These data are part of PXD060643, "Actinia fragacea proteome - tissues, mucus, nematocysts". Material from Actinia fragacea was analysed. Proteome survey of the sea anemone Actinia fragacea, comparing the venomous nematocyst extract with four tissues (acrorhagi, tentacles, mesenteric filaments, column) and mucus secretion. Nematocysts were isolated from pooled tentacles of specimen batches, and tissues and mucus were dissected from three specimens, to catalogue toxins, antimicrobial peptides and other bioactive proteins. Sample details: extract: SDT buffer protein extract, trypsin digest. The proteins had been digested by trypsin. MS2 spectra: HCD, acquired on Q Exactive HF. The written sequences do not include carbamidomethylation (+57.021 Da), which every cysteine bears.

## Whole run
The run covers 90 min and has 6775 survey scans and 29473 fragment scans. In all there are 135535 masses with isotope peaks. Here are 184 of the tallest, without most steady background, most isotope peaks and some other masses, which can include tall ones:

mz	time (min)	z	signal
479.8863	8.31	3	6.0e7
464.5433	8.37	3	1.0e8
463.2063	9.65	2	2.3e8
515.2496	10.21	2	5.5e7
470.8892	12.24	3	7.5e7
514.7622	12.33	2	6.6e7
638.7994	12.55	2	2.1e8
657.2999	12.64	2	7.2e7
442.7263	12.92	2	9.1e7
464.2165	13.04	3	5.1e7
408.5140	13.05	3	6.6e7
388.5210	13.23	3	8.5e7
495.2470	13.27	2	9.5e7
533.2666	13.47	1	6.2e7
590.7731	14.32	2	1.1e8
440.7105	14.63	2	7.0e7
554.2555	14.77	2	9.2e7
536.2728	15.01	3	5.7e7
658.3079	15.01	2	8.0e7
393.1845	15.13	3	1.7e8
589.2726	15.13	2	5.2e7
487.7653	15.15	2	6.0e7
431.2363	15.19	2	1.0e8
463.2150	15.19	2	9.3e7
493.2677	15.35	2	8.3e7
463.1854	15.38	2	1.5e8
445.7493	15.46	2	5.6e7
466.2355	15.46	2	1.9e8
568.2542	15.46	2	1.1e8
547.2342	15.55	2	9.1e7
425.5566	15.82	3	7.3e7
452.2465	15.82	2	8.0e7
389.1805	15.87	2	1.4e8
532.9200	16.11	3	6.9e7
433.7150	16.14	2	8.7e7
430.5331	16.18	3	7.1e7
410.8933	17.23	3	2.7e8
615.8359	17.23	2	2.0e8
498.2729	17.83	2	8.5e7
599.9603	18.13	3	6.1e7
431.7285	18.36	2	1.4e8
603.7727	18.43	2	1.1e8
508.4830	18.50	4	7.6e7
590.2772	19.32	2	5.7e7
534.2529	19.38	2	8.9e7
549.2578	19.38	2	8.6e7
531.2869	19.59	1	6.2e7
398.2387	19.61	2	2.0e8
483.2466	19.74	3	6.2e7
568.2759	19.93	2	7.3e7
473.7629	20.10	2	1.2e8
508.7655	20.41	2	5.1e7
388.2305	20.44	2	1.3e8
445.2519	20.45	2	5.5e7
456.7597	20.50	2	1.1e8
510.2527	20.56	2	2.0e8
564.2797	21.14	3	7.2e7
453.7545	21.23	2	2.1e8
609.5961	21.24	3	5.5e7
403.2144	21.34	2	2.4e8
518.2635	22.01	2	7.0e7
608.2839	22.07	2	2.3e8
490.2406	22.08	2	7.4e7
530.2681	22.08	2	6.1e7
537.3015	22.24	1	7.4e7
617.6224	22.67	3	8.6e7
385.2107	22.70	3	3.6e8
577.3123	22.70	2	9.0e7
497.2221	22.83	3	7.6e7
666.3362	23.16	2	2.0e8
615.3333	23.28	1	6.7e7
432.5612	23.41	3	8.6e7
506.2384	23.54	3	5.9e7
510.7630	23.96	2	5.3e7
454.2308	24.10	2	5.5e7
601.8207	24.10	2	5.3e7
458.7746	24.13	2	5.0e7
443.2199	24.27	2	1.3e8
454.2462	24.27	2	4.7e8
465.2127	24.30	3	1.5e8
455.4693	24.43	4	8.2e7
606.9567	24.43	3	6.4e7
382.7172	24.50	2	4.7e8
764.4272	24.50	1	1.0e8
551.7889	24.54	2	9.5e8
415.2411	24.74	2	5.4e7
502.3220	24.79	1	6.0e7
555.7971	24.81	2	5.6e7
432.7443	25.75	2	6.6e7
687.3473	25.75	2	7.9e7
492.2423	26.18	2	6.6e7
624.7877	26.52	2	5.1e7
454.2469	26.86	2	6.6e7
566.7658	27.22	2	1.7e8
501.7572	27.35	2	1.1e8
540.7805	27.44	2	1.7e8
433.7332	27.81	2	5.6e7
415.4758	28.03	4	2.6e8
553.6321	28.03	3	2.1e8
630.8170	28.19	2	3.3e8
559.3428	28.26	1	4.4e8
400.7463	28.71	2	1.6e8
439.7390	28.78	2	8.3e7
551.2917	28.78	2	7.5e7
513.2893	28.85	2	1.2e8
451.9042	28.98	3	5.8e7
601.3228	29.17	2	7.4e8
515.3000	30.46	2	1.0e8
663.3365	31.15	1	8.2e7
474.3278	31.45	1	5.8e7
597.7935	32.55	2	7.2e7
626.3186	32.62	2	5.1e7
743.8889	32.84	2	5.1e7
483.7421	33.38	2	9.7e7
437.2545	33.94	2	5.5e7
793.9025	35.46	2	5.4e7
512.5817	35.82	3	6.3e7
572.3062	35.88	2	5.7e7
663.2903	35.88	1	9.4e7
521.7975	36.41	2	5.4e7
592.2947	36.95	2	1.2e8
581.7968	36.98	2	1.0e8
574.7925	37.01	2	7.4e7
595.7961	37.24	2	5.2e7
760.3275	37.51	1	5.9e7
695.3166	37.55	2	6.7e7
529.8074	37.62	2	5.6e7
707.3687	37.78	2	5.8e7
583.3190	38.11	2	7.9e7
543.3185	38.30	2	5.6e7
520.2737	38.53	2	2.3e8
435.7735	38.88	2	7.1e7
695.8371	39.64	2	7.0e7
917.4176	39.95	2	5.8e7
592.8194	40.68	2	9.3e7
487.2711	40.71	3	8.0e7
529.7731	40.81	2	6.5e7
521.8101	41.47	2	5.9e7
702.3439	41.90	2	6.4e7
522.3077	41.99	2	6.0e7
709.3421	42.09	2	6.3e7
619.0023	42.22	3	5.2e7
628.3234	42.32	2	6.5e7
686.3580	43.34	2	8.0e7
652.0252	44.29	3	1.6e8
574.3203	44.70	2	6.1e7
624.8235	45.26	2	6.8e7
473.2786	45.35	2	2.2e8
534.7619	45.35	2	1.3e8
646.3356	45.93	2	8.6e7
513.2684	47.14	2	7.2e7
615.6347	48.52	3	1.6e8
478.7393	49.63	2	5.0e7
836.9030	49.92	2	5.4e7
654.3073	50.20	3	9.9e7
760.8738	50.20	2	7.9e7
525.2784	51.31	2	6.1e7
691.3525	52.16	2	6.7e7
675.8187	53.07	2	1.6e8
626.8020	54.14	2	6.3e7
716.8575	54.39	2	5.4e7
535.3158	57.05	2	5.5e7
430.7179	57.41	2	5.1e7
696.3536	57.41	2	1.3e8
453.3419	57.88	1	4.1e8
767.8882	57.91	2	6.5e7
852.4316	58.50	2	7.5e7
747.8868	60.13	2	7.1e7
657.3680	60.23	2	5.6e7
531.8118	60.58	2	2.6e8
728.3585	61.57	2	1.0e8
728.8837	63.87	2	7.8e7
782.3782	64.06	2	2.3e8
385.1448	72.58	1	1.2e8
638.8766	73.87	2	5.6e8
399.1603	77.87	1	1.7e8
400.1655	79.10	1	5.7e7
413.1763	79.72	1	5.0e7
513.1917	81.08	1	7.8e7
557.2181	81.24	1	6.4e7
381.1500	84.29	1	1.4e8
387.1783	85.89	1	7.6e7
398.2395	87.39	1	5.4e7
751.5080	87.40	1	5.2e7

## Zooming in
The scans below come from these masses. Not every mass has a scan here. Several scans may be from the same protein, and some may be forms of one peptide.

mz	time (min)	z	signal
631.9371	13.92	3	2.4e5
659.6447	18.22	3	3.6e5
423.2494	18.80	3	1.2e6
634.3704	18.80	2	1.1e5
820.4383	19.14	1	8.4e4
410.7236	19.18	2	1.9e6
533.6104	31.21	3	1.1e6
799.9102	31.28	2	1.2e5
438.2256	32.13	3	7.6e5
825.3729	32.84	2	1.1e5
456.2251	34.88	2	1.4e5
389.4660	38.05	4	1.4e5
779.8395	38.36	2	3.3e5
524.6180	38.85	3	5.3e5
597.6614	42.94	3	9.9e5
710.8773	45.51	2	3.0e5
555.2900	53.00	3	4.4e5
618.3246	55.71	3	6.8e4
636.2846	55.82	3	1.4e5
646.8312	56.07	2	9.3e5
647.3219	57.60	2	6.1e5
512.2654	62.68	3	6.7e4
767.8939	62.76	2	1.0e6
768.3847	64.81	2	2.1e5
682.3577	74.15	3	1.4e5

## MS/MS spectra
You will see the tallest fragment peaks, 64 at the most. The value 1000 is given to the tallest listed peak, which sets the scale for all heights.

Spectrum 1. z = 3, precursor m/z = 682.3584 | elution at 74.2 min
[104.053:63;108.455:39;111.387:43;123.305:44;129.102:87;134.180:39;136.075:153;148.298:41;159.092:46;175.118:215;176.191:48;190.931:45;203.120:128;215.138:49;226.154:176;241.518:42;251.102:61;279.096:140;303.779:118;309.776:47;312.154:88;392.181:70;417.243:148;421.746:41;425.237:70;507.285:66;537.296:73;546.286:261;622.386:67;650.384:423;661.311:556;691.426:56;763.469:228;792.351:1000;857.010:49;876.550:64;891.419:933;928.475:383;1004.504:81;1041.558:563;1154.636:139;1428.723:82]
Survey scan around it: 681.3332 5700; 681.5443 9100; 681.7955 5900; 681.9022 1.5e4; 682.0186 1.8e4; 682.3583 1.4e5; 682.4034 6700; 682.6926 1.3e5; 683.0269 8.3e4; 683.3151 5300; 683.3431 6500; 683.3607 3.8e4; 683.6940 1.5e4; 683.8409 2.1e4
Plausible peptides:
- YDLPKPVDLIVMDELER: 0.99
Ion assignments:
| m/z | ion |
|---|---|
| 792.351 | y6+ |
| 891.419 | y7+ |
| 1041.558 | b9+ |
| 661.311 | y5+ |
| 650.384 | internal PKPVDL |
| 928.475 | b8+ |
| 546.286 | y4+ |
| 175.118 | y1+ |
| 226.154 | internal PK |
| 136.075 | Y immonium |
| 417.243 | y3+ |
| 279.096 | b2+ |
| 1154.636 | b10+ |
| 312.154 | internal PVD |
| 1428.723 | y12+ |
| 1004.504 | y8+ |
| 392.181 | b3+ |
| 425.237 | internal PVDL |
| 104.053 | M immonium |
| 251.102 | a2+ |

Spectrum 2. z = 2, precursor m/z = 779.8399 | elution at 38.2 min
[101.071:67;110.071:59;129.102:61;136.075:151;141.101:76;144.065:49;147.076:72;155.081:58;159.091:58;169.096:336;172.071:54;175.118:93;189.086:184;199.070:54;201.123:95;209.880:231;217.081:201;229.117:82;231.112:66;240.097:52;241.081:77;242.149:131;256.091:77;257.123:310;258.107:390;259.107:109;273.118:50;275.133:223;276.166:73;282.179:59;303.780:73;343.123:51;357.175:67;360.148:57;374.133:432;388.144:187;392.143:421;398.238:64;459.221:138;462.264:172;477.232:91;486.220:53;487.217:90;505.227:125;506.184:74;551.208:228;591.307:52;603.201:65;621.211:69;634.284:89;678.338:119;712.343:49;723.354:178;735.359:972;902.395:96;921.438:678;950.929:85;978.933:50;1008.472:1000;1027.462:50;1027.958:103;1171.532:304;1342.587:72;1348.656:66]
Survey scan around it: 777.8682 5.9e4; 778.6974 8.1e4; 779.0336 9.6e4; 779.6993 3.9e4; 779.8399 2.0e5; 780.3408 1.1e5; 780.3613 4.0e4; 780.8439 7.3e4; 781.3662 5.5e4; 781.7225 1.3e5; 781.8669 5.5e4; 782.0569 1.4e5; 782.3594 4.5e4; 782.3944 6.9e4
Plausible peptides:
- DTGNYSWGSESVTR: 0.99
Ion assignments:
| m/z | ion |
|---|---|
| 1008.472 | y9+ |
| 735.359 | y7+ |
| 921.438 | y8+ |
| 1171.532 | y10+ |
| 551.208 | b5+ |
| 217.081 | b2+ |
| 388.144 | b4+ |
| 189.086 | a2+ |
| 462.264 | y4+ |
| 136.075 | Y immonium |
| 678.338 | y6+ |
| 201.123 | internal VT |
| 175.118 | y1+ |
| 634.284 | y11-H2O++ |
| 256.091 | b3-H2O+ |
| 276.166 | y2+ |
| 1342.587 | y12+ |
| 621.211 | b6-NH3+ |
| 159.091 | W immonium |
| 360.148 | a4+ |
| 199.070 | b2-H2O+ |
| 172.071 | internal GN |
| 591.307 | y5+ |
| 273.118 | internal TGN |

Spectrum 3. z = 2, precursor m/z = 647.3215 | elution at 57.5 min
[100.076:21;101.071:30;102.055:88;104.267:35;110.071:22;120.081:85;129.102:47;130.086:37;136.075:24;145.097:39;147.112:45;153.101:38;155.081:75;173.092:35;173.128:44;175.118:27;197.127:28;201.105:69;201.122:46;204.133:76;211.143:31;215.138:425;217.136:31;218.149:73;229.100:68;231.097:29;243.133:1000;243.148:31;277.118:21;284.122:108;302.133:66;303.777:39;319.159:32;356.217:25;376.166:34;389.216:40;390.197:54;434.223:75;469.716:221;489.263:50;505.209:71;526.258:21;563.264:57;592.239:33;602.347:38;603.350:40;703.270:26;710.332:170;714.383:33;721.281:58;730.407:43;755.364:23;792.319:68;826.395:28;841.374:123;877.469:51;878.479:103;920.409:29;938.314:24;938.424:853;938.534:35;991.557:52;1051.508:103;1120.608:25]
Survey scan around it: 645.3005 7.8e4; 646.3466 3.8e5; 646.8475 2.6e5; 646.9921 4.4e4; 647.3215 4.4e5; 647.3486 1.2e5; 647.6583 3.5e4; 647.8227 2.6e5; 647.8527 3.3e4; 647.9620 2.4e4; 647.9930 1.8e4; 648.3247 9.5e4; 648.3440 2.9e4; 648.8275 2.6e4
Plausible peptides:
- LEIPMFESQ(+0.98)AK: 0.98
Ion assignments:
| m/z | ion |
|---|---|
| 243.133 | b2+ |
| 938.424 | y8+ |
| 215.138 | a2+ |
| 469.716 | y8++ |
| 710.332 | y6+ |
| 841.374 | y7+ |
| 1051.508 | y9+ |
| 102.055 | E immonium |
| 120.081 | F immonium |
| 434.223 | y4+ |
| 218.149 | y2+ |
| 505.209 | internal PMFE |
| 201.105 | internal PM-CO |
| 229.100 | internal PM |
| 721.281 | internal PMFESQ(+0.98) |
| 563.264 | y5+ |
| 129.102 | y1-H2O+ |
| 201.122 | y2-NH3+ |
| 147.112 | y1+ |
| 130.086 | y1-NH3+ |
| 376.166 | internal PMF |
| 592.239 | internal PMFES |
| 211.143 | internal IP |
| 920.409 | y8-H2O+ |
| 356.217 | b3+ |
| 526.258 | y9++ |
| 277.118 | internal FE |

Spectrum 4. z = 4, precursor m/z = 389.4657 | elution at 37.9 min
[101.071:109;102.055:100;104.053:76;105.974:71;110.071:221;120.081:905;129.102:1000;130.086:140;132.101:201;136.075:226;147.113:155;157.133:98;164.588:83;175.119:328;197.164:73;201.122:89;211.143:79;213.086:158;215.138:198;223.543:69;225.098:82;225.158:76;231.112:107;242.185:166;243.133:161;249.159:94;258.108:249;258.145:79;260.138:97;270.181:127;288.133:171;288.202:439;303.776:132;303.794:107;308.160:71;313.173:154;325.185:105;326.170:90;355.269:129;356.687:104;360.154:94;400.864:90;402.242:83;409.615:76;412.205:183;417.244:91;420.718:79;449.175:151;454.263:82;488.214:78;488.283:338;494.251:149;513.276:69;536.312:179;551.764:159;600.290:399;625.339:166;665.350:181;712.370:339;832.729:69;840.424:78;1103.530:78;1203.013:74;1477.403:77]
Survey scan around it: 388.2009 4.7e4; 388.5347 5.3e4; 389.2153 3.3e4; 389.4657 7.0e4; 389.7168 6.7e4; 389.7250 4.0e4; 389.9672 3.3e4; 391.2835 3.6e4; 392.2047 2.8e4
Plausible peptides:
- IKLPDFQSHAEIR isolated at M+1: 0.99
Ion assignments:
| m/z | ion |
|---|---|
| 120.081 | F immonium |
| 288.202 | y2+ |
| 600.290 | y10++ |
| 712.370 | y6+ |
| 488.283 | y4+ |
| 175.119 | y1+ |
| 110.071 | H immonium |
| 215.138 | internal EI-CO |
| 412.205 | y7-NH3++ |
| 242.185 | b2+ |
| 625.339 | y5+ |
| 243.133 | internal EI |
| 551.764 | y9++ |
| 213.086 | internal PD |
| 313.173 | y5++ |
| 494.251 | y8++ |
| 355.269 | b3+ |
| 101.071 | Q immonium |
| 356.687 | y6++ |
| 102.055 | E immonium |
| 360.154 | internal PDF |
| 417.244 | y3+ |
| 326.170 | internal LPD |
| 225.098 | internal SH |
| 454.263 | internal KLPD |
| 420.718 | y7++ |
| 211.143 | internal LP |
| 488.214 | internal PDFQ |
| 840.424 | y7+ |
| 225.158 | b2-NH3+ |

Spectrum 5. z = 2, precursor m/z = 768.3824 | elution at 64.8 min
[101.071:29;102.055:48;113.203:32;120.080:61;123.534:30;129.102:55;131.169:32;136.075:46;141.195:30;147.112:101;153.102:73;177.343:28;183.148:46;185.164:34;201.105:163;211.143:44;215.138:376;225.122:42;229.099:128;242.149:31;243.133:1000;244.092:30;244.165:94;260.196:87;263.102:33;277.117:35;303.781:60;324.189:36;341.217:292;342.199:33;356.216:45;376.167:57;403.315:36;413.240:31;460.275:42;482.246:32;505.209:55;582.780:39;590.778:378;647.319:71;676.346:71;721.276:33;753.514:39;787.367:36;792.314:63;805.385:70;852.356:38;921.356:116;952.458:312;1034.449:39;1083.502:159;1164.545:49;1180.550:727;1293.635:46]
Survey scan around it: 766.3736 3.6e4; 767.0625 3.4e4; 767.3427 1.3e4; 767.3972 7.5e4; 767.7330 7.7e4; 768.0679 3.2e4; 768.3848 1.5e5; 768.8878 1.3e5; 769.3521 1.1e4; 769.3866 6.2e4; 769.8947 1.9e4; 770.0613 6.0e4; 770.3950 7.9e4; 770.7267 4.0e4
Plausible peptides:
- LEIPMFESQ(+0.98)AEIK: 0.98
Ion assignments:
| m/z | ion |
|---|---|
| 243.133 | b2+ |
| 1180.550 | y10+ |
| 590.778 | y10++ |
| 215.138 | a2+ |
| 952.458 | y8+ |
| 201.105 | internal PM-CO |
| 1083.502 | y9+ |
| 229.099 | internal PM |
| 147.112 | y1+ |
| 260.196 | y2+ |
| 676.346 | y6+ |
| 647.319 | y11++ |
| 805.385 | y7+ |
| 120.080 | F immonium |
| 376.167 | internal PMF |
| 129.102 | y1-H2O+ |
| 505.209 | internal PMFE |
| 102.055 | E immonium |
| 183.148 | internal IP-CO |
| 1293.635 | y11+ |
| 356.216 | b3+ |
| 211.143 | internal IP |
| 460.275 | y4+ |
| 225.122 | b2-H2O+ |
| 277.117 | internal FE |

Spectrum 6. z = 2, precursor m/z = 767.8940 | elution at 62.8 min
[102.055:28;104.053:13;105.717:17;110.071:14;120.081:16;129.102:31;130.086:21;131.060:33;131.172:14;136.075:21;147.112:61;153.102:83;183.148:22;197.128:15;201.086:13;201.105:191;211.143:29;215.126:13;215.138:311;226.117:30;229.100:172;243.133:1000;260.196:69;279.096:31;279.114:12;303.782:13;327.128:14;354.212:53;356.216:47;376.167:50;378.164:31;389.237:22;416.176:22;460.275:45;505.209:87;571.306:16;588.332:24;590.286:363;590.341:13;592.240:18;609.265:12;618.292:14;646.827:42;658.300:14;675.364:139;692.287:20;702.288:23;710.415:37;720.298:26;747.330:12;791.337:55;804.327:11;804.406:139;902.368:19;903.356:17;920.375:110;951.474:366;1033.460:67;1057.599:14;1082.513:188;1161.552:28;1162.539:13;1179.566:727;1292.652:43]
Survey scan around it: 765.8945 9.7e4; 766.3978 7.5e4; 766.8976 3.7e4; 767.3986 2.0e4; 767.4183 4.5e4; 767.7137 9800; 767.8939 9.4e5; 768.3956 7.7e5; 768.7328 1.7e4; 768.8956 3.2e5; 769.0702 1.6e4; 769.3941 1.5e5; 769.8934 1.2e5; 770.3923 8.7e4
Relative to scan 5, this peptide measures about 0.98 Da lighter. Recurring here: that scan's b2+, b3+, y1+, y2+ and y4+. Shifted by that mass: that scan's y6+ to 675.364, y7+ to 804.406, y8+ to 951.474, y9+ to 1082.513, y10+ to 1179.566.
Plausible peptides:
- LEIPMFESQAEIK: 0.99
Ion assignments:
| m/z | ion |
|---|---|
| 243.133 | b2+ |
| 1179.566 | y10+ |
| 951.474 | y8+ |
| 590.286 | y10++ |
| 215.138 | a2+ |
| 201.105 | internal PM-CO |
| 1082.513 | y9+ |
| 229.100 | internal PM |
| 675.364 | y6+ |
| 804.406 | y7+ |
| 505.209 | internal PMFE |
| 260.196 | y2+ |
| 147.112 | y1+ |
| 376.167 | internal PMF |
| 356.216 | b3+ |
| 460.275 | y4+ |
| 1292.652 | y11+ |
| 646.827 | y11++ |
| 129.102 | y1-H2O+ |
| 211.143 | internal IP |
| 102.055 | E immonium |
| 1161.552 | y10-H2O+ |
| 720.298 | internal PMFESQ |
| 588.332 | y5+ |
| 389.237 | y3+ |
| 416.176 | internal ESQA |
| 183.148 | internal IP-CO |
| 130.086 | y1-NH3+ |
| 592.240 | internal PMFES |
| 571.306 | y5-NH3+ |
| 120.081 | F immonium |
| 1162.539 | y10-NH3+ |
| 201.086 | internal AE |
| 104.053 | M immonium |
| 279.114 | internal MF |

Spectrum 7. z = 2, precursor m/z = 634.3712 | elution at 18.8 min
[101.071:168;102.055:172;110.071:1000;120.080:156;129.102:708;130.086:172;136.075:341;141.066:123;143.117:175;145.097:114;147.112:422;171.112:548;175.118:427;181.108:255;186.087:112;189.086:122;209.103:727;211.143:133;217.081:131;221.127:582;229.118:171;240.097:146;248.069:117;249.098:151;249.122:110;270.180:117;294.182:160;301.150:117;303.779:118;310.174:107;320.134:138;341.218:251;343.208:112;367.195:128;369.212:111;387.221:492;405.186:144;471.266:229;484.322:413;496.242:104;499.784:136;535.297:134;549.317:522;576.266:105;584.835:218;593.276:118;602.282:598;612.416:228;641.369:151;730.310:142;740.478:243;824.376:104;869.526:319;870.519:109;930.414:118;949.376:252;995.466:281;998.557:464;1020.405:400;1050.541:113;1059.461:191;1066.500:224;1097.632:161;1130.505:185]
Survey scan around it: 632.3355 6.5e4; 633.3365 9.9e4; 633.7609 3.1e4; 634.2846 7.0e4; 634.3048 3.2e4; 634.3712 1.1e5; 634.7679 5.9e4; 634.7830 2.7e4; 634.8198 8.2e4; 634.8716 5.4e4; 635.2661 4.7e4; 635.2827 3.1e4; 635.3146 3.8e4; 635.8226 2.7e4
Plausible peptides:
- VAVEEQKPVIR: 0.99
Ion assignments:
| m/z | ion |
|---|---|
| 171.112 | b2+ |
| 549.317 | y9++ |
| 998.557 | y8+ |
| 175.118 | y1+ |
| 484.322 | y4+ |
| 740.478 | y6+ |
| 612.416 | y5+ |
| 584.835 | y10++ |
| 143.117 | a2+ |
| 102.055 | E immonium |
| 101.071 | Q immonium |
| 1097.632 | y9+ |
| 499.784 | y8++ |
| 270.180 | b3+ |

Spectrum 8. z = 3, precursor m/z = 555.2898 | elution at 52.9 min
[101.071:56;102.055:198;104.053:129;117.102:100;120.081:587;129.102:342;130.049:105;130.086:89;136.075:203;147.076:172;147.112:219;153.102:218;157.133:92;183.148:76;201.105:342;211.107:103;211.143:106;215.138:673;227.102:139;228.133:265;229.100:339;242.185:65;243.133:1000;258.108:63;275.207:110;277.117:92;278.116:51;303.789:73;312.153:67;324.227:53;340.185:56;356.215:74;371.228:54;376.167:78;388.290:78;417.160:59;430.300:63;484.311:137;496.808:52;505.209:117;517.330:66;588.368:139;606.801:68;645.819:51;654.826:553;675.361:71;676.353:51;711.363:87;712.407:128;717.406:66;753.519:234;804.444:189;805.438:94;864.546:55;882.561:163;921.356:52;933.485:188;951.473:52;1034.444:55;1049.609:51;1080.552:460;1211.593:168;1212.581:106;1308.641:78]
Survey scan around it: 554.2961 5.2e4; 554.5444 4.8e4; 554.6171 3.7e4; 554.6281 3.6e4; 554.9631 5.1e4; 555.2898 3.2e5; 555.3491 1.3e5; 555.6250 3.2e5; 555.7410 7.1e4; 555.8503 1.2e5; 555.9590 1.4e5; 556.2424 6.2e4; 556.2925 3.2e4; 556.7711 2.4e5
Relative to scan 5, this peptide measures about 128.10 Da heavier. The peaks in common include that scan's b2+, b3+ and y1+. Shifted by that mass: scan 5's y2+ to 388.290 (y3+ here), y4+ to 588.368 (y5+ here), y6+ to 804.444 (y7+ here), y7+ to 933.485 (y8+ here), y8+ to 1080.552 (y9+ here).
Plausible peptides:
- LEIPMFESQ(+0.98)AEIKK: 0.99
Ion assignments:
| m/z | ion |
|---|---|
| 243.133 | b2+ |
| 215.138 | a2+ |
| 120.081 | F immonium |
| 654.826 | y11++ |
| 1080.552 | y9+ |
| 129.102 | y1-H2O+ |
| 201.105 | internal PM-CO |
| 229.100 | internal PM |
| 147.112 | y1+ |
| 102.055 | E immonium |
| 804.444 | y7+ |
| 933.485 | y8+ |
| 1211.593 | y10+ |
| 588.368 | y5+ |
| 104.053 | M immonium |
| 505.209 | internal PMFE |
| 275.207 | y2+ |
| 211.143 | internal IP |
| 277.117 | internal FE |
| 130.086 | y1-NH3+ |
| 711.363 | y12++ |
| 376.167 | internal PMF |
| 1308.641 | y11+ |
| 388.290 | y3+ |
| 183.148 | internal IP-CO |
| 356.215 | b3+ |
| 517.330 | y4+ |
| 717.406 | y6+ |
| 242.185 | internal IK |
| 417.160 | internal ESQ(+0.98)A |
| 340.185 | internal EIP |
| 371.228 | internal EIK |
| 645.819 | y11-H2O++ |

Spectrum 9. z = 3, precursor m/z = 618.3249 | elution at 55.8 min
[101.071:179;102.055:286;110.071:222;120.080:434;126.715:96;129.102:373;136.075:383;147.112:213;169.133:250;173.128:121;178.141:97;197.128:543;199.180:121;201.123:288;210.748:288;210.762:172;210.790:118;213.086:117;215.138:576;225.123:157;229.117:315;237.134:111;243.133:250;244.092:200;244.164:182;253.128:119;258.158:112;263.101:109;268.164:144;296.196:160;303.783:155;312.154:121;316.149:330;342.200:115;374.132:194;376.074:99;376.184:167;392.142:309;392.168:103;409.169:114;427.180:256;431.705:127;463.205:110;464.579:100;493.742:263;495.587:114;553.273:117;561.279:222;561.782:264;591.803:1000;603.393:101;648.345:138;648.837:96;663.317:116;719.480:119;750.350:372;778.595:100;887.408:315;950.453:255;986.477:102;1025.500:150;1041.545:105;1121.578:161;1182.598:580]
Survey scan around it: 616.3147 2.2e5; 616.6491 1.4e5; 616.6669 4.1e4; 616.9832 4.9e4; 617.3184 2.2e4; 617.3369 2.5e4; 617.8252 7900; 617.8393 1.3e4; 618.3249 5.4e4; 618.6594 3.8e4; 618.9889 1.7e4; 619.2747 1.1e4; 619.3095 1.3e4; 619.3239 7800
Plausible peptides:
- ELSDIIPVVHSSIAGCR: 0.99
Ion assignments:
| m/z | ion |
|---|---|
| 591.803 | y11++ |
| 1182.598 | y11+ |
| 215.138 | a2+ |
| 750.350 | y7+ |
| 316.149 | internal LSD |
| 887.408 | y8+ |
| 102.055 | a1+ |
| 493.742 | y9++ |
| 427.180 | b4-H2O+ |
| 243.133 | b2+ |
| 110.071 | H immonium |
| 296.196 | internal PVV |
| 225.123 | b2-H2O+ |
| 648.345 | y12++ |
| 312.154 | b3-H2O+ |
| 663.317 | y6+ |
| 342.200 | internal DII |
| 463.205 | y4+ |
| 392.168 | y3+ |
| 986.477 | y9+ |

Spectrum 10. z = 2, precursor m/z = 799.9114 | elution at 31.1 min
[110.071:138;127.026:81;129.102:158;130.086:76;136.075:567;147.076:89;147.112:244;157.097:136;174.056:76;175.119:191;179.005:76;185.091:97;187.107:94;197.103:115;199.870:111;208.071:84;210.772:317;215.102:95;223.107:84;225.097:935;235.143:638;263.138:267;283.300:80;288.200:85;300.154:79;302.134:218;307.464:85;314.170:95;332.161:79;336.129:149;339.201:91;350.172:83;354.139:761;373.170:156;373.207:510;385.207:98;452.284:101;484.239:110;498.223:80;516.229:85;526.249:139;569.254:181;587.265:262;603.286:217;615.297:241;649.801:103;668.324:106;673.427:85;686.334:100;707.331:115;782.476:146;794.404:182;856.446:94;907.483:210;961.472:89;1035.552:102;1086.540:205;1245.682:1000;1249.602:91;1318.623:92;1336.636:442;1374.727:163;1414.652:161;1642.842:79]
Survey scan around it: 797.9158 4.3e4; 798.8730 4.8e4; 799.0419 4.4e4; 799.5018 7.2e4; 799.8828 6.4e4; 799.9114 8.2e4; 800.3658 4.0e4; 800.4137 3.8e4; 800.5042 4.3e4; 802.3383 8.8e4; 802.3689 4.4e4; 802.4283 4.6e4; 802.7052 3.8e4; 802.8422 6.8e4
Plausible peptides:
- SHEPLQITCTSVVK: 0.90
Ion assignments:
| m/z | ion |
|---|---|
| 1245.682 | y11+ |
| 225.097 | b2+ |
| 354.139 | b3+ |
| 147.112 | y1+ |
| 907.483 | y8+ |
| 794.404 | y7+ |
| 1374.727 | y12+ |
| 129.102 | y1-H2O+ |
| 336.129 | b3-H2O+ |
| 110.071 | H immonium |
| 197.103 | a2+ |
| 668.324 | b12-H2O++ |
| 1035.552 | y9+ |
| 452.284 | internal PLQI |
| 339.201 | internal PLQ |
| 130.086 | y1-NH3+ |

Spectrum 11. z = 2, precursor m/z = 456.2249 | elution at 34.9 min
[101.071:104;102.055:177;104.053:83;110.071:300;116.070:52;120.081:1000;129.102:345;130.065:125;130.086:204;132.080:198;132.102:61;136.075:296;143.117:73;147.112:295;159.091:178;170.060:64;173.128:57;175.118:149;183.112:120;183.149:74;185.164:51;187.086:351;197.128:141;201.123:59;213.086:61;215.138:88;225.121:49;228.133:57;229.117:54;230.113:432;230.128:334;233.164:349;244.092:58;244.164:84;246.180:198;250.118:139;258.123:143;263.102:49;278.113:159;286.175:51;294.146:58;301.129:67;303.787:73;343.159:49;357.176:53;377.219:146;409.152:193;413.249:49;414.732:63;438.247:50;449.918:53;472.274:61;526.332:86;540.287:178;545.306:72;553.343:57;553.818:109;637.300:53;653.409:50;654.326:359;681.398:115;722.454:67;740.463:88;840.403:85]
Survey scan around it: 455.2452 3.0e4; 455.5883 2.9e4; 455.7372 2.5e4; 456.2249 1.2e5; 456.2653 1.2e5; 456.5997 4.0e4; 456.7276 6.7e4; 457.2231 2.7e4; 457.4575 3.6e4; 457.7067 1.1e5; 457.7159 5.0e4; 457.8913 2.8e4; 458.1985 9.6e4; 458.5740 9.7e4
Plausible peptides:
- AWNYMVK: 0.99
Ion assignments:
| m/z | ion |
|---|---|
| 654.326 | y5+ |
| 129.102 | y1-H2O+ |
| 230.128 | a2+ |
| 136.075 | Y immonium |
| 147.112 | y1+ |
| 130.086 | y1-NH3+ |
| 246.180 | y2+ |
| 409.152 | internal NYM |
| 159.091 | W immonium |
| 540.287 | y4+ |
| 377.219 | y3+ |
| 258.123 | b2+ |
| 840.403 | y6+ |
| 104.053 | M immonium |
| 637.300 | y5-NH3+ |

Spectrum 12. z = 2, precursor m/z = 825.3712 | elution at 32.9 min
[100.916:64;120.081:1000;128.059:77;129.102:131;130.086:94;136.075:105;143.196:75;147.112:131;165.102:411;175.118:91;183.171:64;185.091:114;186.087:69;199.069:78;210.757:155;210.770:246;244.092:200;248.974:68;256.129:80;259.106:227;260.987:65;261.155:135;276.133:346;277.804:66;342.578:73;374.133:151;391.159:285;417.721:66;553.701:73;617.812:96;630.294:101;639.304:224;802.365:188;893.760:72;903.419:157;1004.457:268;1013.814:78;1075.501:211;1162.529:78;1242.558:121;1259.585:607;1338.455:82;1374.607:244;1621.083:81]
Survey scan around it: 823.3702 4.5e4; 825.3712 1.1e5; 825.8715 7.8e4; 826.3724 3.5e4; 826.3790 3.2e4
Plausible peptides:
- FQDPSATTYYNTNK: 0.99
Ion assignments:
| m/z | ion |
|---|---|
| 120.081 | F immonium |
| 1259.585 | y11+ |
| 276.133 | b2+ |
| 391.159 | b3+ |
| 1004.457 | y8+ |
| 1374.607 | y12+ |
| 259.106 | b2-NH3+ |
| 639.304 | y5+ |
| 1075.501 | y9+ |
| 244.092 | internal QD |
| 802.365 | y6+ |
| 903.419 | y7+ |
| 374.133 | b3-NH3+ |
| 261.155 | y2+ |
| 129.102 | y1-H2O+ |
| 147.112 | y1+ |
| 1242.558 | y11-NH3+ |
| 185.091 | internal PS |
| 136.075 | Y immonium |
| 630.294 | y11++ |
| 130.086 | y1-NH3+ |
| 256.129 | internal PSA |
| 1162.529 | y10+ |

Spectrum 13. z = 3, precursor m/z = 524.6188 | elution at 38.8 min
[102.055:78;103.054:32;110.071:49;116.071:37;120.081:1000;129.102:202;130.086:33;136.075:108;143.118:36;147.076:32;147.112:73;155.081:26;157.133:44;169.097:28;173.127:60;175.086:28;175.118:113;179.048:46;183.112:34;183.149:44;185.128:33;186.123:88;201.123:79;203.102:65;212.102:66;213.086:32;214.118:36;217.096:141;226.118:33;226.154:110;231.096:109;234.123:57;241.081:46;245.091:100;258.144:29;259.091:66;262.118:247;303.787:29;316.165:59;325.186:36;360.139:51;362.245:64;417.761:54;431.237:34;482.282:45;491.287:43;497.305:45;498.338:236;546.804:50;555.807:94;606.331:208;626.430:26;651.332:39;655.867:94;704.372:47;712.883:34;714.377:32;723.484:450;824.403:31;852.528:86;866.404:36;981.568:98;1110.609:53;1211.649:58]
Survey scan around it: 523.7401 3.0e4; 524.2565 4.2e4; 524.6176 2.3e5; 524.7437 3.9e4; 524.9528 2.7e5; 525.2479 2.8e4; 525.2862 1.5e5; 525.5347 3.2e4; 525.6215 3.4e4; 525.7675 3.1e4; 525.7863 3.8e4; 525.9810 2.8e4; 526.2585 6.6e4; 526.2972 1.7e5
Plausible peptides:
- FNVTEEEPKPLIR: 0.99
Ion assignments:
| m/z | ion |
|---|---|
| 120.081 | F immonium |
| 723.484 | y6+ |
| 262.118 | b2+ |
| 498.338 | y4+ |
| 606.331 | y10++ |
| 175.118 | y1+ |
| 226.154 | internal PK |
| 231.096 | internal TE |
| 245.091 | b2-NH3+ |
| 981.568 | y8+ |
| 555.807 | y9++ |
| 655.867 | y11++ |
| 186.123 | internal NV-CO |
| 852.528 | y7+ |
| 201.123 | internal VT |
| 102.055 | E immonium |
| 259.091 | internal EE |
| 203.102 | internal TE-CO |
| 362.245 | y6++ |
| 173.127 | internal VT-CO |
| 1211.649 | y10+ |
| 234.123 | a2+ |
| 417.761 | y7-H2O++ |
| 1110.609 | y9+ |
| 360.139 | internal TEE |
| 546.804 | y9-H2O++ |
| 704.372 | y12-NH3++ |
| 241.081 | internal EE-H2O |
| 482.282 | y8-H2O++ |
| 491.287 | y8++ |
| 214.118 | internal NV |
| 183.112 | internal VT-H2O |
| 712.883 | y12++ |
| 213.086 | internal TE-H2O |
| 626.430 | y5+ |

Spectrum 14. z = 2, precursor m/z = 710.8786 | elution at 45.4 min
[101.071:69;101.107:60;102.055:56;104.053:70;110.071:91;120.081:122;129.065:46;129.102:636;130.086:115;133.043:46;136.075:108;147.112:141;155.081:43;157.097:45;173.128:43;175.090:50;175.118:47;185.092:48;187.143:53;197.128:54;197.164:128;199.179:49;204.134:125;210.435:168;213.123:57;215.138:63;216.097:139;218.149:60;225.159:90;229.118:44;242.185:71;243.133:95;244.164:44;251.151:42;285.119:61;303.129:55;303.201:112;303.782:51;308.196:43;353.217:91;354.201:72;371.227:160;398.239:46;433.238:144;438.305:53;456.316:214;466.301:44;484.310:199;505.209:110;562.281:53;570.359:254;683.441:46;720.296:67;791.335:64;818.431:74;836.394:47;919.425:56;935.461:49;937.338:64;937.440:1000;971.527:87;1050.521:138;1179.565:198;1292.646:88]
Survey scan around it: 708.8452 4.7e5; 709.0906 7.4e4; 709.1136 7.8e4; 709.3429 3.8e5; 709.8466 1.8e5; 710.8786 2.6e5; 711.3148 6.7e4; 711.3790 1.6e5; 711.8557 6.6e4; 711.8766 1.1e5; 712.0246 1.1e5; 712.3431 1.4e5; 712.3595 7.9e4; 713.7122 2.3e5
Plausible peptides:
- KLEIPMFESQAK: 0.99
Ion assignments:
| m/z | ion |
|---|---|
| 937.440 | y8+ |
| 129.102 | y1-H2O+ |
| 456.316 | a4+ |
| 484.310 | b4+ |
| 1179.565 | y10+ |
| 371.227 | b3+ |
| 433.238 | y4+ |
| 147.112 | y1+ |
| 216.097 | internal SQ |
| 1050.521 | y9+ |
| 120.081 | F immonium |
| 130.086 | y1-NH3+ |
| 505.209 | internal PMFE |
| 243.133 | internal LE |
| 353.217 | b3-H2O+ |
| 225.159 | b2-NH3+ |
| 1292.646 | y11+ |
| 354.201 | b3-NH3+ |
| 242.185 | b2+ |
| 104.053 | M immonium |
| 101.071 | Q immonium |
| 720.296 | internal PMFESQ |
| 215.138 | internal LE-CO |
| 218.149 | y2+ |
| 101.107 | a1+ |
| 919.425 | y8-H2O+ |
| 102.055 | E immonium |
| 562.281 | y5+ |
| 466.301 | b4-H2O+ |

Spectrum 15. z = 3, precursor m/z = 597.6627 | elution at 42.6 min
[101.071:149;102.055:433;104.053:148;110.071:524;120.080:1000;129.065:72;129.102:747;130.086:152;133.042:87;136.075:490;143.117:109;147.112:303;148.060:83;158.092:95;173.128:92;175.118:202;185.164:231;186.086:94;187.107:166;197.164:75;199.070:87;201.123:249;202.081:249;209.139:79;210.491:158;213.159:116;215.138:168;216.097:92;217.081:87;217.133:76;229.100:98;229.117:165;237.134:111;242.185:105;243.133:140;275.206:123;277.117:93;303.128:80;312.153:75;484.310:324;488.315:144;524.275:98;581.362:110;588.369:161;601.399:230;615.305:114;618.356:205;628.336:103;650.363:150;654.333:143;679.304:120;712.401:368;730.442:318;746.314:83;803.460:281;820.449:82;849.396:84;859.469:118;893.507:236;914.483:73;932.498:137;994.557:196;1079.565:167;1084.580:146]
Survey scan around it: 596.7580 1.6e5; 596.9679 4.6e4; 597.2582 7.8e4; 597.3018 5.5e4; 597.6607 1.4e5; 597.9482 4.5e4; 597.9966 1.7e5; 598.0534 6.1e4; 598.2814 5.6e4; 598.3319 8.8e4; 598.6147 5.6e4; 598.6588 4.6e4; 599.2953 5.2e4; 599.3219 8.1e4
Compared with scan 8, the neutral mass is about 127.12 Da heavier. Recurring here: scan 8's y1+, y2+ and y5+.
Plausible peptides:
- KLEIPMFESQAEIKK: 0.99
Ion assignments:
| m/z | ion |
|---|---|
| 120.080 | F immonium |
| 129.102 | y1-H2O+ |
| 102.055 | E immonium |
| 712.401 | b6+ |
| 484.310 | b4+ |
| 147.112 | y1+ |
| 803.460 | y7+ |
| 1079.565 | y9+ |
| 588.369 | y5+ |
| 130.086 | y1-NH3+ |
| 101.071 | Q immonium |
| 104.053 | M immonium |
| 654.333 | y11++ |
| 932.498 | y8+ |
| 275.206 | y2+ |
| 859.469 | b7+ |
| 581.362 | b5+ |
| 242.185 | b2+ |
| 914.483 | y8-H2O+ |

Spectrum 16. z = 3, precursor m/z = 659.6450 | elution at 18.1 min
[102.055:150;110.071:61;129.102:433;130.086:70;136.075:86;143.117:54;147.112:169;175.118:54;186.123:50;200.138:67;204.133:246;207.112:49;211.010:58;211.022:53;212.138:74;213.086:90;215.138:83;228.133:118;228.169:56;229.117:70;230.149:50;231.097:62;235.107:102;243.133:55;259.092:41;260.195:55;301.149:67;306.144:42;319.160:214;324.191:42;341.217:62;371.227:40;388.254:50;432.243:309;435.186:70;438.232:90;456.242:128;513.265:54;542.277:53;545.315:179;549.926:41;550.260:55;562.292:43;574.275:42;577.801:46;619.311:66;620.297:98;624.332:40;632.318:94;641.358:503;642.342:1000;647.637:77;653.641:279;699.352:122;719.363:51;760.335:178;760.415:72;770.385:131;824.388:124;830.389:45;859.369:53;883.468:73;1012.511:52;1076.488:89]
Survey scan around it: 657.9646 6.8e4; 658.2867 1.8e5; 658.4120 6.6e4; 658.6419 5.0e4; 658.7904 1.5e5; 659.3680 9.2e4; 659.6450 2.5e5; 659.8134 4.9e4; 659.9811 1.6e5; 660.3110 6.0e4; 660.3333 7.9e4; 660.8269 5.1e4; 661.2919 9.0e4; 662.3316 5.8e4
Plausible peptides:
- ETVKGDAEEEEKEDQLK: 0.99
Ion assignments:
| m/z | ion |
|---|---|
| 129.102 | y1-H2O+ |
| 653.641 | precursor-H2O+++ |
| 760.335 | y13++ |
| 147.112 | y1+ |
| 102.055 | a1+ |
| 824.388 | y14++ |
| 632.318 | y5+ |
| 213.086 | b2-H2O+ |
| 760.415 | y6+ |
| 130.086 | y1-NH3+ |
| 301.149 | internal KGD |
| 231.097 | b2+ |
| 260.195 | y2+ |
| 550.260 | y14+++ 13C |
| 859.369 | b15++ |
| 388.254 | y3+ |
| 830.389 | b8+ |
| 574.275 | y9++ |
| 549.926 | y14+++ |
| 371.227 | y3-NH3+ |

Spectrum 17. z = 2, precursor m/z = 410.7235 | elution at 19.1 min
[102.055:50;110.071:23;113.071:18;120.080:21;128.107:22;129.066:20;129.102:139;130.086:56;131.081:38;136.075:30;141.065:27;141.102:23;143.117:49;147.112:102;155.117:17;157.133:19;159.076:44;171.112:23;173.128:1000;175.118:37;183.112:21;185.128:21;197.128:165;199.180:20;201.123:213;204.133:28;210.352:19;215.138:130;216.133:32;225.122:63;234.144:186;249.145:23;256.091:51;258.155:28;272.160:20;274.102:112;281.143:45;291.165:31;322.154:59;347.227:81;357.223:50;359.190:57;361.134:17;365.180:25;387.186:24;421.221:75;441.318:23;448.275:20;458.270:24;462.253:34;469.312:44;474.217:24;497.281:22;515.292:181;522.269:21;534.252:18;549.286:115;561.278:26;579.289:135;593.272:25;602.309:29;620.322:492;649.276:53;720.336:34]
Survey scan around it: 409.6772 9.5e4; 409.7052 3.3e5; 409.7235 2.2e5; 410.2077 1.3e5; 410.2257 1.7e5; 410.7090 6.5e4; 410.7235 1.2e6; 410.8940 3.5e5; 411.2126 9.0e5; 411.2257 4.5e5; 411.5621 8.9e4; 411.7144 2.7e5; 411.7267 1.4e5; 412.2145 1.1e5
Plausible peptides:
- SLASDISK: 0.99
Ion assignments:
| m/z | ion |
|---|---|
| 173.128 | a2+ |
| 620.322 | y6+ |
| 201.123 | b2+ |
| 234.144 | y2+ |
| 129.102 | y1-H2O+ |
| 549.286 | y5+ |
| 274.102 | internal ASD |
| 147.112 | y1+ |
| 347.227 | y3+ |
| 359.190 | b4+ |
| 130.086 | y1-NH3+ |
| 256.091 | internal ASD-H2O |
| 159.076 | internal AS |
| 131.081 | internal AS-CO |
| 462.253 | y4+ |
| 216.133 | y2-H2O+ |
| 602.309 | y6-H2O+ |
| 141.065 | internal AS-H2O |
| 474.217 | b5+ |
| 387.186 | internal LASD |
| 185.128 | internal LA |
| 183.112 | b2-H2O+ |
| 272.160 | b3+ |
| 157.133 | internal LA-CO |

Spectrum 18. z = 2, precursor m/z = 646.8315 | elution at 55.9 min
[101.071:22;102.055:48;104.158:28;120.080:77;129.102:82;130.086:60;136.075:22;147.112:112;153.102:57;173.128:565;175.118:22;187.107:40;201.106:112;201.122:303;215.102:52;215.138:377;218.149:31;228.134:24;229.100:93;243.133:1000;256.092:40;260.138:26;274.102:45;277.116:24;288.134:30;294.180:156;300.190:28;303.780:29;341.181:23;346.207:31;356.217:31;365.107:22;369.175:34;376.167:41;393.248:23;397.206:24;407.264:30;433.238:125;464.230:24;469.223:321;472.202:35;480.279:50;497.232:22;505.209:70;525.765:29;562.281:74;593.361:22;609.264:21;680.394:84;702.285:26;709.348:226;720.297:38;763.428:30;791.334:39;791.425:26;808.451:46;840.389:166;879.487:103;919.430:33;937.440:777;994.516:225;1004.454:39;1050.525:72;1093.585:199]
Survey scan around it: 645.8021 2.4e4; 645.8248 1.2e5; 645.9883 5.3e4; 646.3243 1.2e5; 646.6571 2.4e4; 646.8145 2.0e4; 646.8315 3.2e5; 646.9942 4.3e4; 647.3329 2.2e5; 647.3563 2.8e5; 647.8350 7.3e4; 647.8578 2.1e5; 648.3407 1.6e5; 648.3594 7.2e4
Compared with scan 3, the neutral mass is about 0.98 Da lighter. Shared peaks include that scan's b2+, b3+, y1+ and y2+. Shifted by that mass: scan 3's y4+ to 433.238, y5+ to 562.281, y6+ to 709.348, y7+ to 840.389, y8+ to 937.440.
Plausible peptides:
- LEIPMFESQAK: 0.99
Ion assignments:
| m/z | ion |
|---|---|
| 243.133 | b2+ |
| 937.440 | y8+ |
| 215.138 | a2+ |
| 469.223 | y8++ |
| 201.122 | y2-NH3+ |
| 709.348 | y6+ |
| 840.389 | y7+ |
| 433.238 | y4+ |
| 201.106 | internal PM-CO |
| 147.112 | y1+ |
| 229.100 | internal PM |
| 129.102 | y1-H2O+ |
| 120.080 | F immonium |
| 562.281 | y5+ |
| 1050.525 | y9+ |
| 505.209 | internal PMFE |
| 130.086 | y1-NH3+ |
| 102.055 | E immonium |
| 376.167 | internal PMF |
| 720.297 | internal PMFESQ |
| 919.430 | y8-H2O+ |
| 346.207 | y3+ |
| 356.217 | b3+ |
| 218.149 | y2+ |
| 525.765 | y9++ |
| 277.116 | internal FE |
| 101.071 | Q immonium |

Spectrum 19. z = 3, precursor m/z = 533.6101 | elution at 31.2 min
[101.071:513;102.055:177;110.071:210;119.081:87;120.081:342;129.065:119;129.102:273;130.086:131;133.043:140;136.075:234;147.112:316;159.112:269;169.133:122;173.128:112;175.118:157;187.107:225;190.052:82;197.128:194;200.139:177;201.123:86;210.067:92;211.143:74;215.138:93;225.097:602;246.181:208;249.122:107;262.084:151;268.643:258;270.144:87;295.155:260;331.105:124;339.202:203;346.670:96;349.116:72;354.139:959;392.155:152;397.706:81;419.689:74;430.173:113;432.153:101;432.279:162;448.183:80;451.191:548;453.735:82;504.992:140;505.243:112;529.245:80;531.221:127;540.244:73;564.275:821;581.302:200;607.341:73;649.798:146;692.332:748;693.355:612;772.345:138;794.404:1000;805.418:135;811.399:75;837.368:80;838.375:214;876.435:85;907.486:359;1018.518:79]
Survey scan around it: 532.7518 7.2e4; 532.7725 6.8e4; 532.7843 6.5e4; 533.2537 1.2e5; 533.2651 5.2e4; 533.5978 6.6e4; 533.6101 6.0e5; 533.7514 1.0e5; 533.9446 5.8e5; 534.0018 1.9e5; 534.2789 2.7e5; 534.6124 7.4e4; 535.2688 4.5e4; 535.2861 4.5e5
Same neutral mass as scan 10, in a different charge state and at about the same time. Shared peaks include that scan's b2+, b3+, y1+, y7+ and y8+.
Plausible peptides:
- SHEPLQITCTSVVK: 0.99
Ion assignments:
| m/z | ion |
|---|---|
| 794.404 | y7+ |
| 354.139 | b3+ |
| 564.275 | b5+ |
| 692.332 | b6+ |
| 693.355 | y6+ |
| 225.097 | b2+ |
| 451.191 | b4+ |
| 101.071 | Q immonium |
| 907.486 | y8+ |
| 147.112 | y1+ |
| 129.102 | y1-H2O+ |
| 159.112 | internal SV-CO |
| 187.107 | internal SV |
| 110.071 | H immonium |
| 246.181 | y2+ |
| 339.202 | internal PLQ |
| 197.128 | internal IT-H2O |
| 102.055 | E immonium |
| 432.279 | y4+ |
| 262.084 | internal TC |
| 133.043 | C(cam) immonium |
| 805.418 | b7+ |
| 130.086 | y1-NH3+ |
| 331.105 | internal CTS-H2O |
| 173.128 | y3++ |
| 346.670 | b6++ |
| 215.138 | internal IT |
| 453.735 | b8++ |
| 397.706 | y7++ |
| 448.183 | internal CTSV |
| 1018.518 | y9-NH3+ |
| 211.143 | internal PL |
| 349.116 | internal CTS |

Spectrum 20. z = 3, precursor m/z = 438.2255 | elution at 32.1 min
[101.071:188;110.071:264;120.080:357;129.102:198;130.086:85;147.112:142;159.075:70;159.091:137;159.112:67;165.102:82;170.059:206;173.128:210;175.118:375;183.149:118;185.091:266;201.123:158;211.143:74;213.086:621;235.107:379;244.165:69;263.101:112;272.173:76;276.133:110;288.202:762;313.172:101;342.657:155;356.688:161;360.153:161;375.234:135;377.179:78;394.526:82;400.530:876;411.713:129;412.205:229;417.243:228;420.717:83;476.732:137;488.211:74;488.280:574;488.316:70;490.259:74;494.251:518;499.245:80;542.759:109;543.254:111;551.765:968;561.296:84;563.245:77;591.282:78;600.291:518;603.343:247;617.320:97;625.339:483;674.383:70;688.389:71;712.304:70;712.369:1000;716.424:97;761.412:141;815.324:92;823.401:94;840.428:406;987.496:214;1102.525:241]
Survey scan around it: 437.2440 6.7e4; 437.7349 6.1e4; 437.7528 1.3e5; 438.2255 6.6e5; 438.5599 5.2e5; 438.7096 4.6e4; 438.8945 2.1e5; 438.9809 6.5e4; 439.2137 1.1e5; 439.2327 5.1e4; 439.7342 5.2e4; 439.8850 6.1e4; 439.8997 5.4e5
Plausible peptides:
- LPDFQSHAEIR: 0.99
Ion assignments:
| m/z | ion |
|---|---|
| 712.369 | y6+ |
| 551.765 | y9++ |
| 400.530 | y10+++ |
| 288.202 | y2+ |
| 213.086 | internal PD |
| 488.280 | y4+ |
| 494.251 | y8++ |
| 600.291 | y10++ |
| 625.339 | y5+ |
| 840.428 | y7+ |
| 235.107 | internal DF-CO |
| 175.118 | y1+ |
| 120.080 | F immonium |
| 185.091 | internal PD-CO |
| 110.071 | H immonium |
| 1102.525 | y9+ |
| 412.205 | y7-NH3++ |
| 417.243 | y3+ |
| 987.496 | y8+ |
| 101.071 | Q immonium |
| 356.688 | y6++ |
| 360.153 | internal PDF |
| 411.713 | y7-H2O++ |
| 183.149 | a2+ |
| 263.101 | internal DF |
| 543.254 | y9-NH3++ |
| 276.133 | internal FQ |
| 542.759 | y9-H2O++ |
| 313.172 | y5++ |
| 823.401 | y7-NH3+ |
| 420.717 | y7++ |
| 591.282 | y10-H2O++ |
| 488.211 | internal PDFQ |
| 211.143 | b2+ |
| 712.304 | internal PDFQSH |

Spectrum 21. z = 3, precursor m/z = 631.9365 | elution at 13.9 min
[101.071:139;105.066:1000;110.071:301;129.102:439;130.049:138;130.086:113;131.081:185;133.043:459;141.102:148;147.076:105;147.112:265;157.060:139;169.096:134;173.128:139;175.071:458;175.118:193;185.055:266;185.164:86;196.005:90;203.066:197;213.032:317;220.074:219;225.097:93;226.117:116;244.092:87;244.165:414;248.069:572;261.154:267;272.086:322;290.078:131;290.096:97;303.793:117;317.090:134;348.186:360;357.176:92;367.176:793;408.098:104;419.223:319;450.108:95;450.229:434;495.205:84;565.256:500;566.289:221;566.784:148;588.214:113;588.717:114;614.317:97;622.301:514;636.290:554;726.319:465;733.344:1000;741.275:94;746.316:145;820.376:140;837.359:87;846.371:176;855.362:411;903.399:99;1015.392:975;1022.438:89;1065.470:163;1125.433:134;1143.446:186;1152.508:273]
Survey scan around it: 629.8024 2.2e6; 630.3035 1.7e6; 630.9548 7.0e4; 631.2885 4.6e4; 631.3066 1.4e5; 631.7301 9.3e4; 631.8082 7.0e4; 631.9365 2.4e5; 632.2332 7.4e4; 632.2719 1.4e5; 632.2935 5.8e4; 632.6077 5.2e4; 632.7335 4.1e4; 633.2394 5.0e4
Plausible peptides:
- DSSIDSHSGTSSPADSSTR: 0.99
Ion assignments:
| m/z | ion |
|---|---|
| 733.344 | y7+ |
| 367.176 | y7++ |
| 636.290 | y6+ |
| 565.256 | y5+ |
| 175.071 | a2+ |
| 450.229 | y4+ |
| 272.086 | b3-H2O+ |
| 110.071 | H immonium |
| 1152.508 | y12+ |
| 185.055 | b2-H2O+ |
| 203.066 | b2+ |
| 175.118 | y1+ |
| 1143.446 | b12-H2O+ |
| 846.371 | y17++ |
| 1065.470 | y11+ |
| 746.316 | y15++ |
| 820.376 | y8+ |
| 290.096 | b3+ |

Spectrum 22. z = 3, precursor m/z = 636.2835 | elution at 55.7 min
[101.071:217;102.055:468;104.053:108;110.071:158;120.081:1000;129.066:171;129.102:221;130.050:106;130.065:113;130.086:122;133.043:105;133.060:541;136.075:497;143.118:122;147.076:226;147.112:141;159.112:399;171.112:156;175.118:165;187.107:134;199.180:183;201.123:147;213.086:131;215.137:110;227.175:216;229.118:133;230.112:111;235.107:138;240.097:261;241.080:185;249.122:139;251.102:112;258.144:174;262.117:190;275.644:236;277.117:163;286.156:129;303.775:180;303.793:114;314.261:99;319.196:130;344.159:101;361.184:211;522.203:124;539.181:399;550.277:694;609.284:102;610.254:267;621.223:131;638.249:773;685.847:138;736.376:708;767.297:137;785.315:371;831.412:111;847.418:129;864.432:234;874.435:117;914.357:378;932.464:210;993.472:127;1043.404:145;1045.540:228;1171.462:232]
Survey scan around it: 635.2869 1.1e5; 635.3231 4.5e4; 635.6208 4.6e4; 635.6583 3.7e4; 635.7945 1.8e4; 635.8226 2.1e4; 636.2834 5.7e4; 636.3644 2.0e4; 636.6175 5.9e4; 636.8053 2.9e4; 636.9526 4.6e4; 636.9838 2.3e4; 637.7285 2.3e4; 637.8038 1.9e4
Plausible peptides:
- DGHDNVFEEQVSPMFR: 0.99
Ion assignments:
| m/z | ion |
|---|---|
| 120.081 | F immonium |
| 638.249 | b6+ |
| 736.376 | y6+ |
| 550.277 | y4+ |
| 102.055 | E immonium |
| 539.181 | b5+ |
| 159.112 | internal VS-CO |
| 914.357 | b8+ |
| 785.315 | b7+ |
| 610.254 | a6+ |
| 275.644 | y4++ |
| 864.432 | y7+ |
| 1171.462 | b10+ |
| 101.071 | Q immonium |
| 361.184 | internal NVF |
| 175.118 | y1+ |
| 277.117 | internal FE |
| 110.071 | H immonium |
| 1043.404 | b9+ |
| 249.122 | internal FE-CO |
| 187.107 | internal VS |
| 621.223 | b6-NH3+ |
| 993.472 | y8+ |
| 522.203 | b9++ |
| 104.053 | M immonium |

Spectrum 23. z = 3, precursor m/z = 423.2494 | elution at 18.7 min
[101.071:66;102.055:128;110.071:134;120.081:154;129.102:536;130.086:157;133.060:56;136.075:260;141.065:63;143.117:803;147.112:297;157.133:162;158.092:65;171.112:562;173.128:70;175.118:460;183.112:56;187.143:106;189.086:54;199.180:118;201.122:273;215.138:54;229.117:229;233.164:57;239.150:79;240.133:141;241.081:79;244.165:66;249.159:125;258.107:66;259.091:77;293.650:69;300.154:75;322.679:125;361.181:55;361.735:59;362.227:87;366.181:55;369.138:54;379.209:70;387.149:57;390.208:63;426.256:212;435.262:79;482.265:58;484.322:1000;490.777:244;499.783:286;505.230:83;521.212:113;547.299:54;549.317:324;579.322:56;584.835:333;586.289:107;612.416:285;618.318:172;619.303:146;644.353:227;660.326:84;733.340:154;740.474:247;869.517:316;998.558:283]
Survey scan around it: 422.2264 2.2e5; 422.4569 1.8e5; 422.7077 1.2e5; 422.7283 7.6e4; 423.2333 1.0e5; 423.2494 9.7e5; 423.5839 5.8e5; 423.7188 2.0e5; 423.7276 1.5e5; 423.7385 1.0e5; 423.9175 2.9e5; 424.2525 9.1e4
Same neutral mass as scan 7, in a different charge state and at about the same time. Recurring here: that scan's y1+, y4+, y5+, y6+, y8+, y8++, y9++ and y10++.
Plausible peptides:
- VAVEEQKPVIR: 0.99
Ion assignments:
| m/z | ion |
|---|---|
| 484.322 | y4+ |
| 143.117 | a2+ |
| 171.112 | b2+ |
| 175.118 | y1+ |
| 584.835 | y10++ |
| 549.317 | y9++ |
| 869.517 | y7+ |
| 499.783 | y8++ |
| 612.416 | y5+ |
| 998.558 | y8+ |
| 201.122 | internal VE-CO |
| 740.474 | y6+ |
| 490.777 | b9++ |
| 229.117 | internal VE |
| 426.256 | y7-H2O++ |
| 102.055 | E immonium |
| 362.227 | y6-NH3++ |
| 435.262 | y7++ |
| 241.081 | internal EE-H2O |
| 259.091 | internal EE |
| 300.154 | internal AVE |
| 258.107 | internal EQ |
| 101.071 | Q immonium |
| 158.092 | y1-NH3+ |
| 387.149 | internal EEQ |
| 369.138 | internal EEQ-H2O |

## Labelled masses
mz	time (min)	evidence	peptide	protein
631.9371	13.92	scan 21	DSSIDSHSGTSSPADSSTR	Unconventional myosin-XVIIIa-like (A0A6P8H9N8)
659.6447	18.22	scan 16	ETVKGDAEEEEKEDQLK	Translocon-associated protein subunit alpha (A0A6P8IVP0)
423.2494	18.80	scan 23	VAVEEQKPVIR	Uncharacterized protein LOC116306924 isoform X3 (A0A6P8J0F4)
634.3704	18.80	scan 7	VAVEEQKPVIR	Uncharacterized protein LOC116306924 isoform X3 (A0A6P8J0F4)
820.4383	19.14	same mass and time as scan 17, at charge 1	SLASDISK	Supervillin-like isoform X1 (A0A6P8H731)
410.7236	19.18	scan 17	SLASDISK	Supervillin-like isoform X1 (A0A6P8H731)
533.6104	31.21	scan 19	SHEPLQITCTSVVK	FERM, ARHGEF and pleckstrin domain-containing protein 1-like (A0A6P8HFU6)
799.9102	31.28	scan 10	SHEPLQITCTSVVK	FERM, ARHGEF and pleckstrin domain-containing protein 1-like (A0A6P8HFU6)
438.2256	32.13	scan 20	LPDFQSHAEIR	Uncharacterized protein LOC116306924 isoform X3 (A0A6P8J0F4)
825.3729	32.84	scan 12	FQDPSATTYYNTNK	Uncharacterized protein LOC116306924 isoform X3 (A0A6P8J0F4)
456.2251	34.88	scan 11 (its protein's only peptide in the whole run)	AWNYMVK	Cathepsin B-like (A0A6P8IZW4) (rests on one peptide)
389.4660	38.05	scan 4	IKLPDFQSHAEIR isolated at M+1	Uncharacterized protein LOC116306924 isoform X3 (A0A6P8J0F4)
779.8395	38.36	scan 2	DTGNYSWGSESVTR	40S ribosomal protein S8 (A0A6P8IUU3)
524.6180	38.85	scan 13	FNVTEEEPKPLIR	Uncharacterized protein LOC116306924 isoform X3 (A0A6P8J0F4)
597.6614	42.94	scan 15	KLEIPMFESQAEIKK	Uncharacterized protein LOC116306924 isoform X3 (A0A6P8J0F4)
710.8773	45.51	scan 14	KLEIPMFESQAK	Uncharacterized protein LOC116306924 isoform X3 (A0A6P8J0F4)
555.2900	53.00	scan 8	LEIPMFESQ(+0.98)AEIKK	Uncharacterized protein LOC116306924 isoform X3 (A0A6P8J0F4)
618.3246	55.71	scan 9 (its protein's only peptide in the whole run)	ELSDIIPVVHSSIAGCR	Eukaryotic translation initiation factor 6 (A0A6P8HKQ6) (rests on one peptide)
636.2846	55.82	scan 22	DGHDNVFEEQVSPMFR	FERM, ARHGEF and pleckstrin domain-containing protein 1-like (A0A6P8HFU6)
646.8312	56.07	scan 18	LEIPMFESQAK	Uncharacterized protein LOC116306924 isoform X3 (A0A6P8J0F4)
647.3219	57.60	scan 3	LEIPMFESQ(+0.98)AK	Uncharacterized protein LOC116306924 isoform X3 (A0A6P8J0F4)
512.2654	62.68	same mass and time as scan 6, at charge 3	LEIPMFESQAEIK	Uncharacterized protein LOC116306924 isoform X3 (A0A6P8J0F4)
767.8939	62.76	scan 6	LEIPMFESQAEIK	Uncharacterized protein LOC116306924 isoform X3 (A0A6P8J0F4)
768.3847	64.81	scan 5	LEIPMFESQ(+0.98)AEIK	Uncharacterized protein LOC116306924 isoform X3 (A0A6P8J0F4)
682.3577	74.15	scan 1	YDLPKPVDLIVMDELER	Supervillin-like isoform X1 (A0A6P8H731)

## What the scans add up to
- Scans 1 and 17: 2 peptides of Supervillin-like isoform X1 (LOC116289420, A0A6P8H731, Actinia tenebrosa). These scans cover residues 17-33 and 209-216 of its 1286 residues.
- Scans 3, 4, 5, 6, 7, 8, 12, 13, 14, 15, 18, 20 and 23: 10 peptides of Uncharacterized protein LOC116306924 isoform X3 (LOC116306924, A0A6P8J0F4, Actinia tenebrosa). These scans cover residues 34-47, 265-277, 377-391, 451-461, 497-509 and 631-642 of its 1393 residues.
- Scans 10, 19 and 22: 2 peptides of FERM, ARHGEF and pleckstrin domain-containing protein 1-like (LOC116291639, A0A6P8HFU6, Actinia tenebrosa). These scans cover residues 605-618 and 646-661 of its 1261 residues.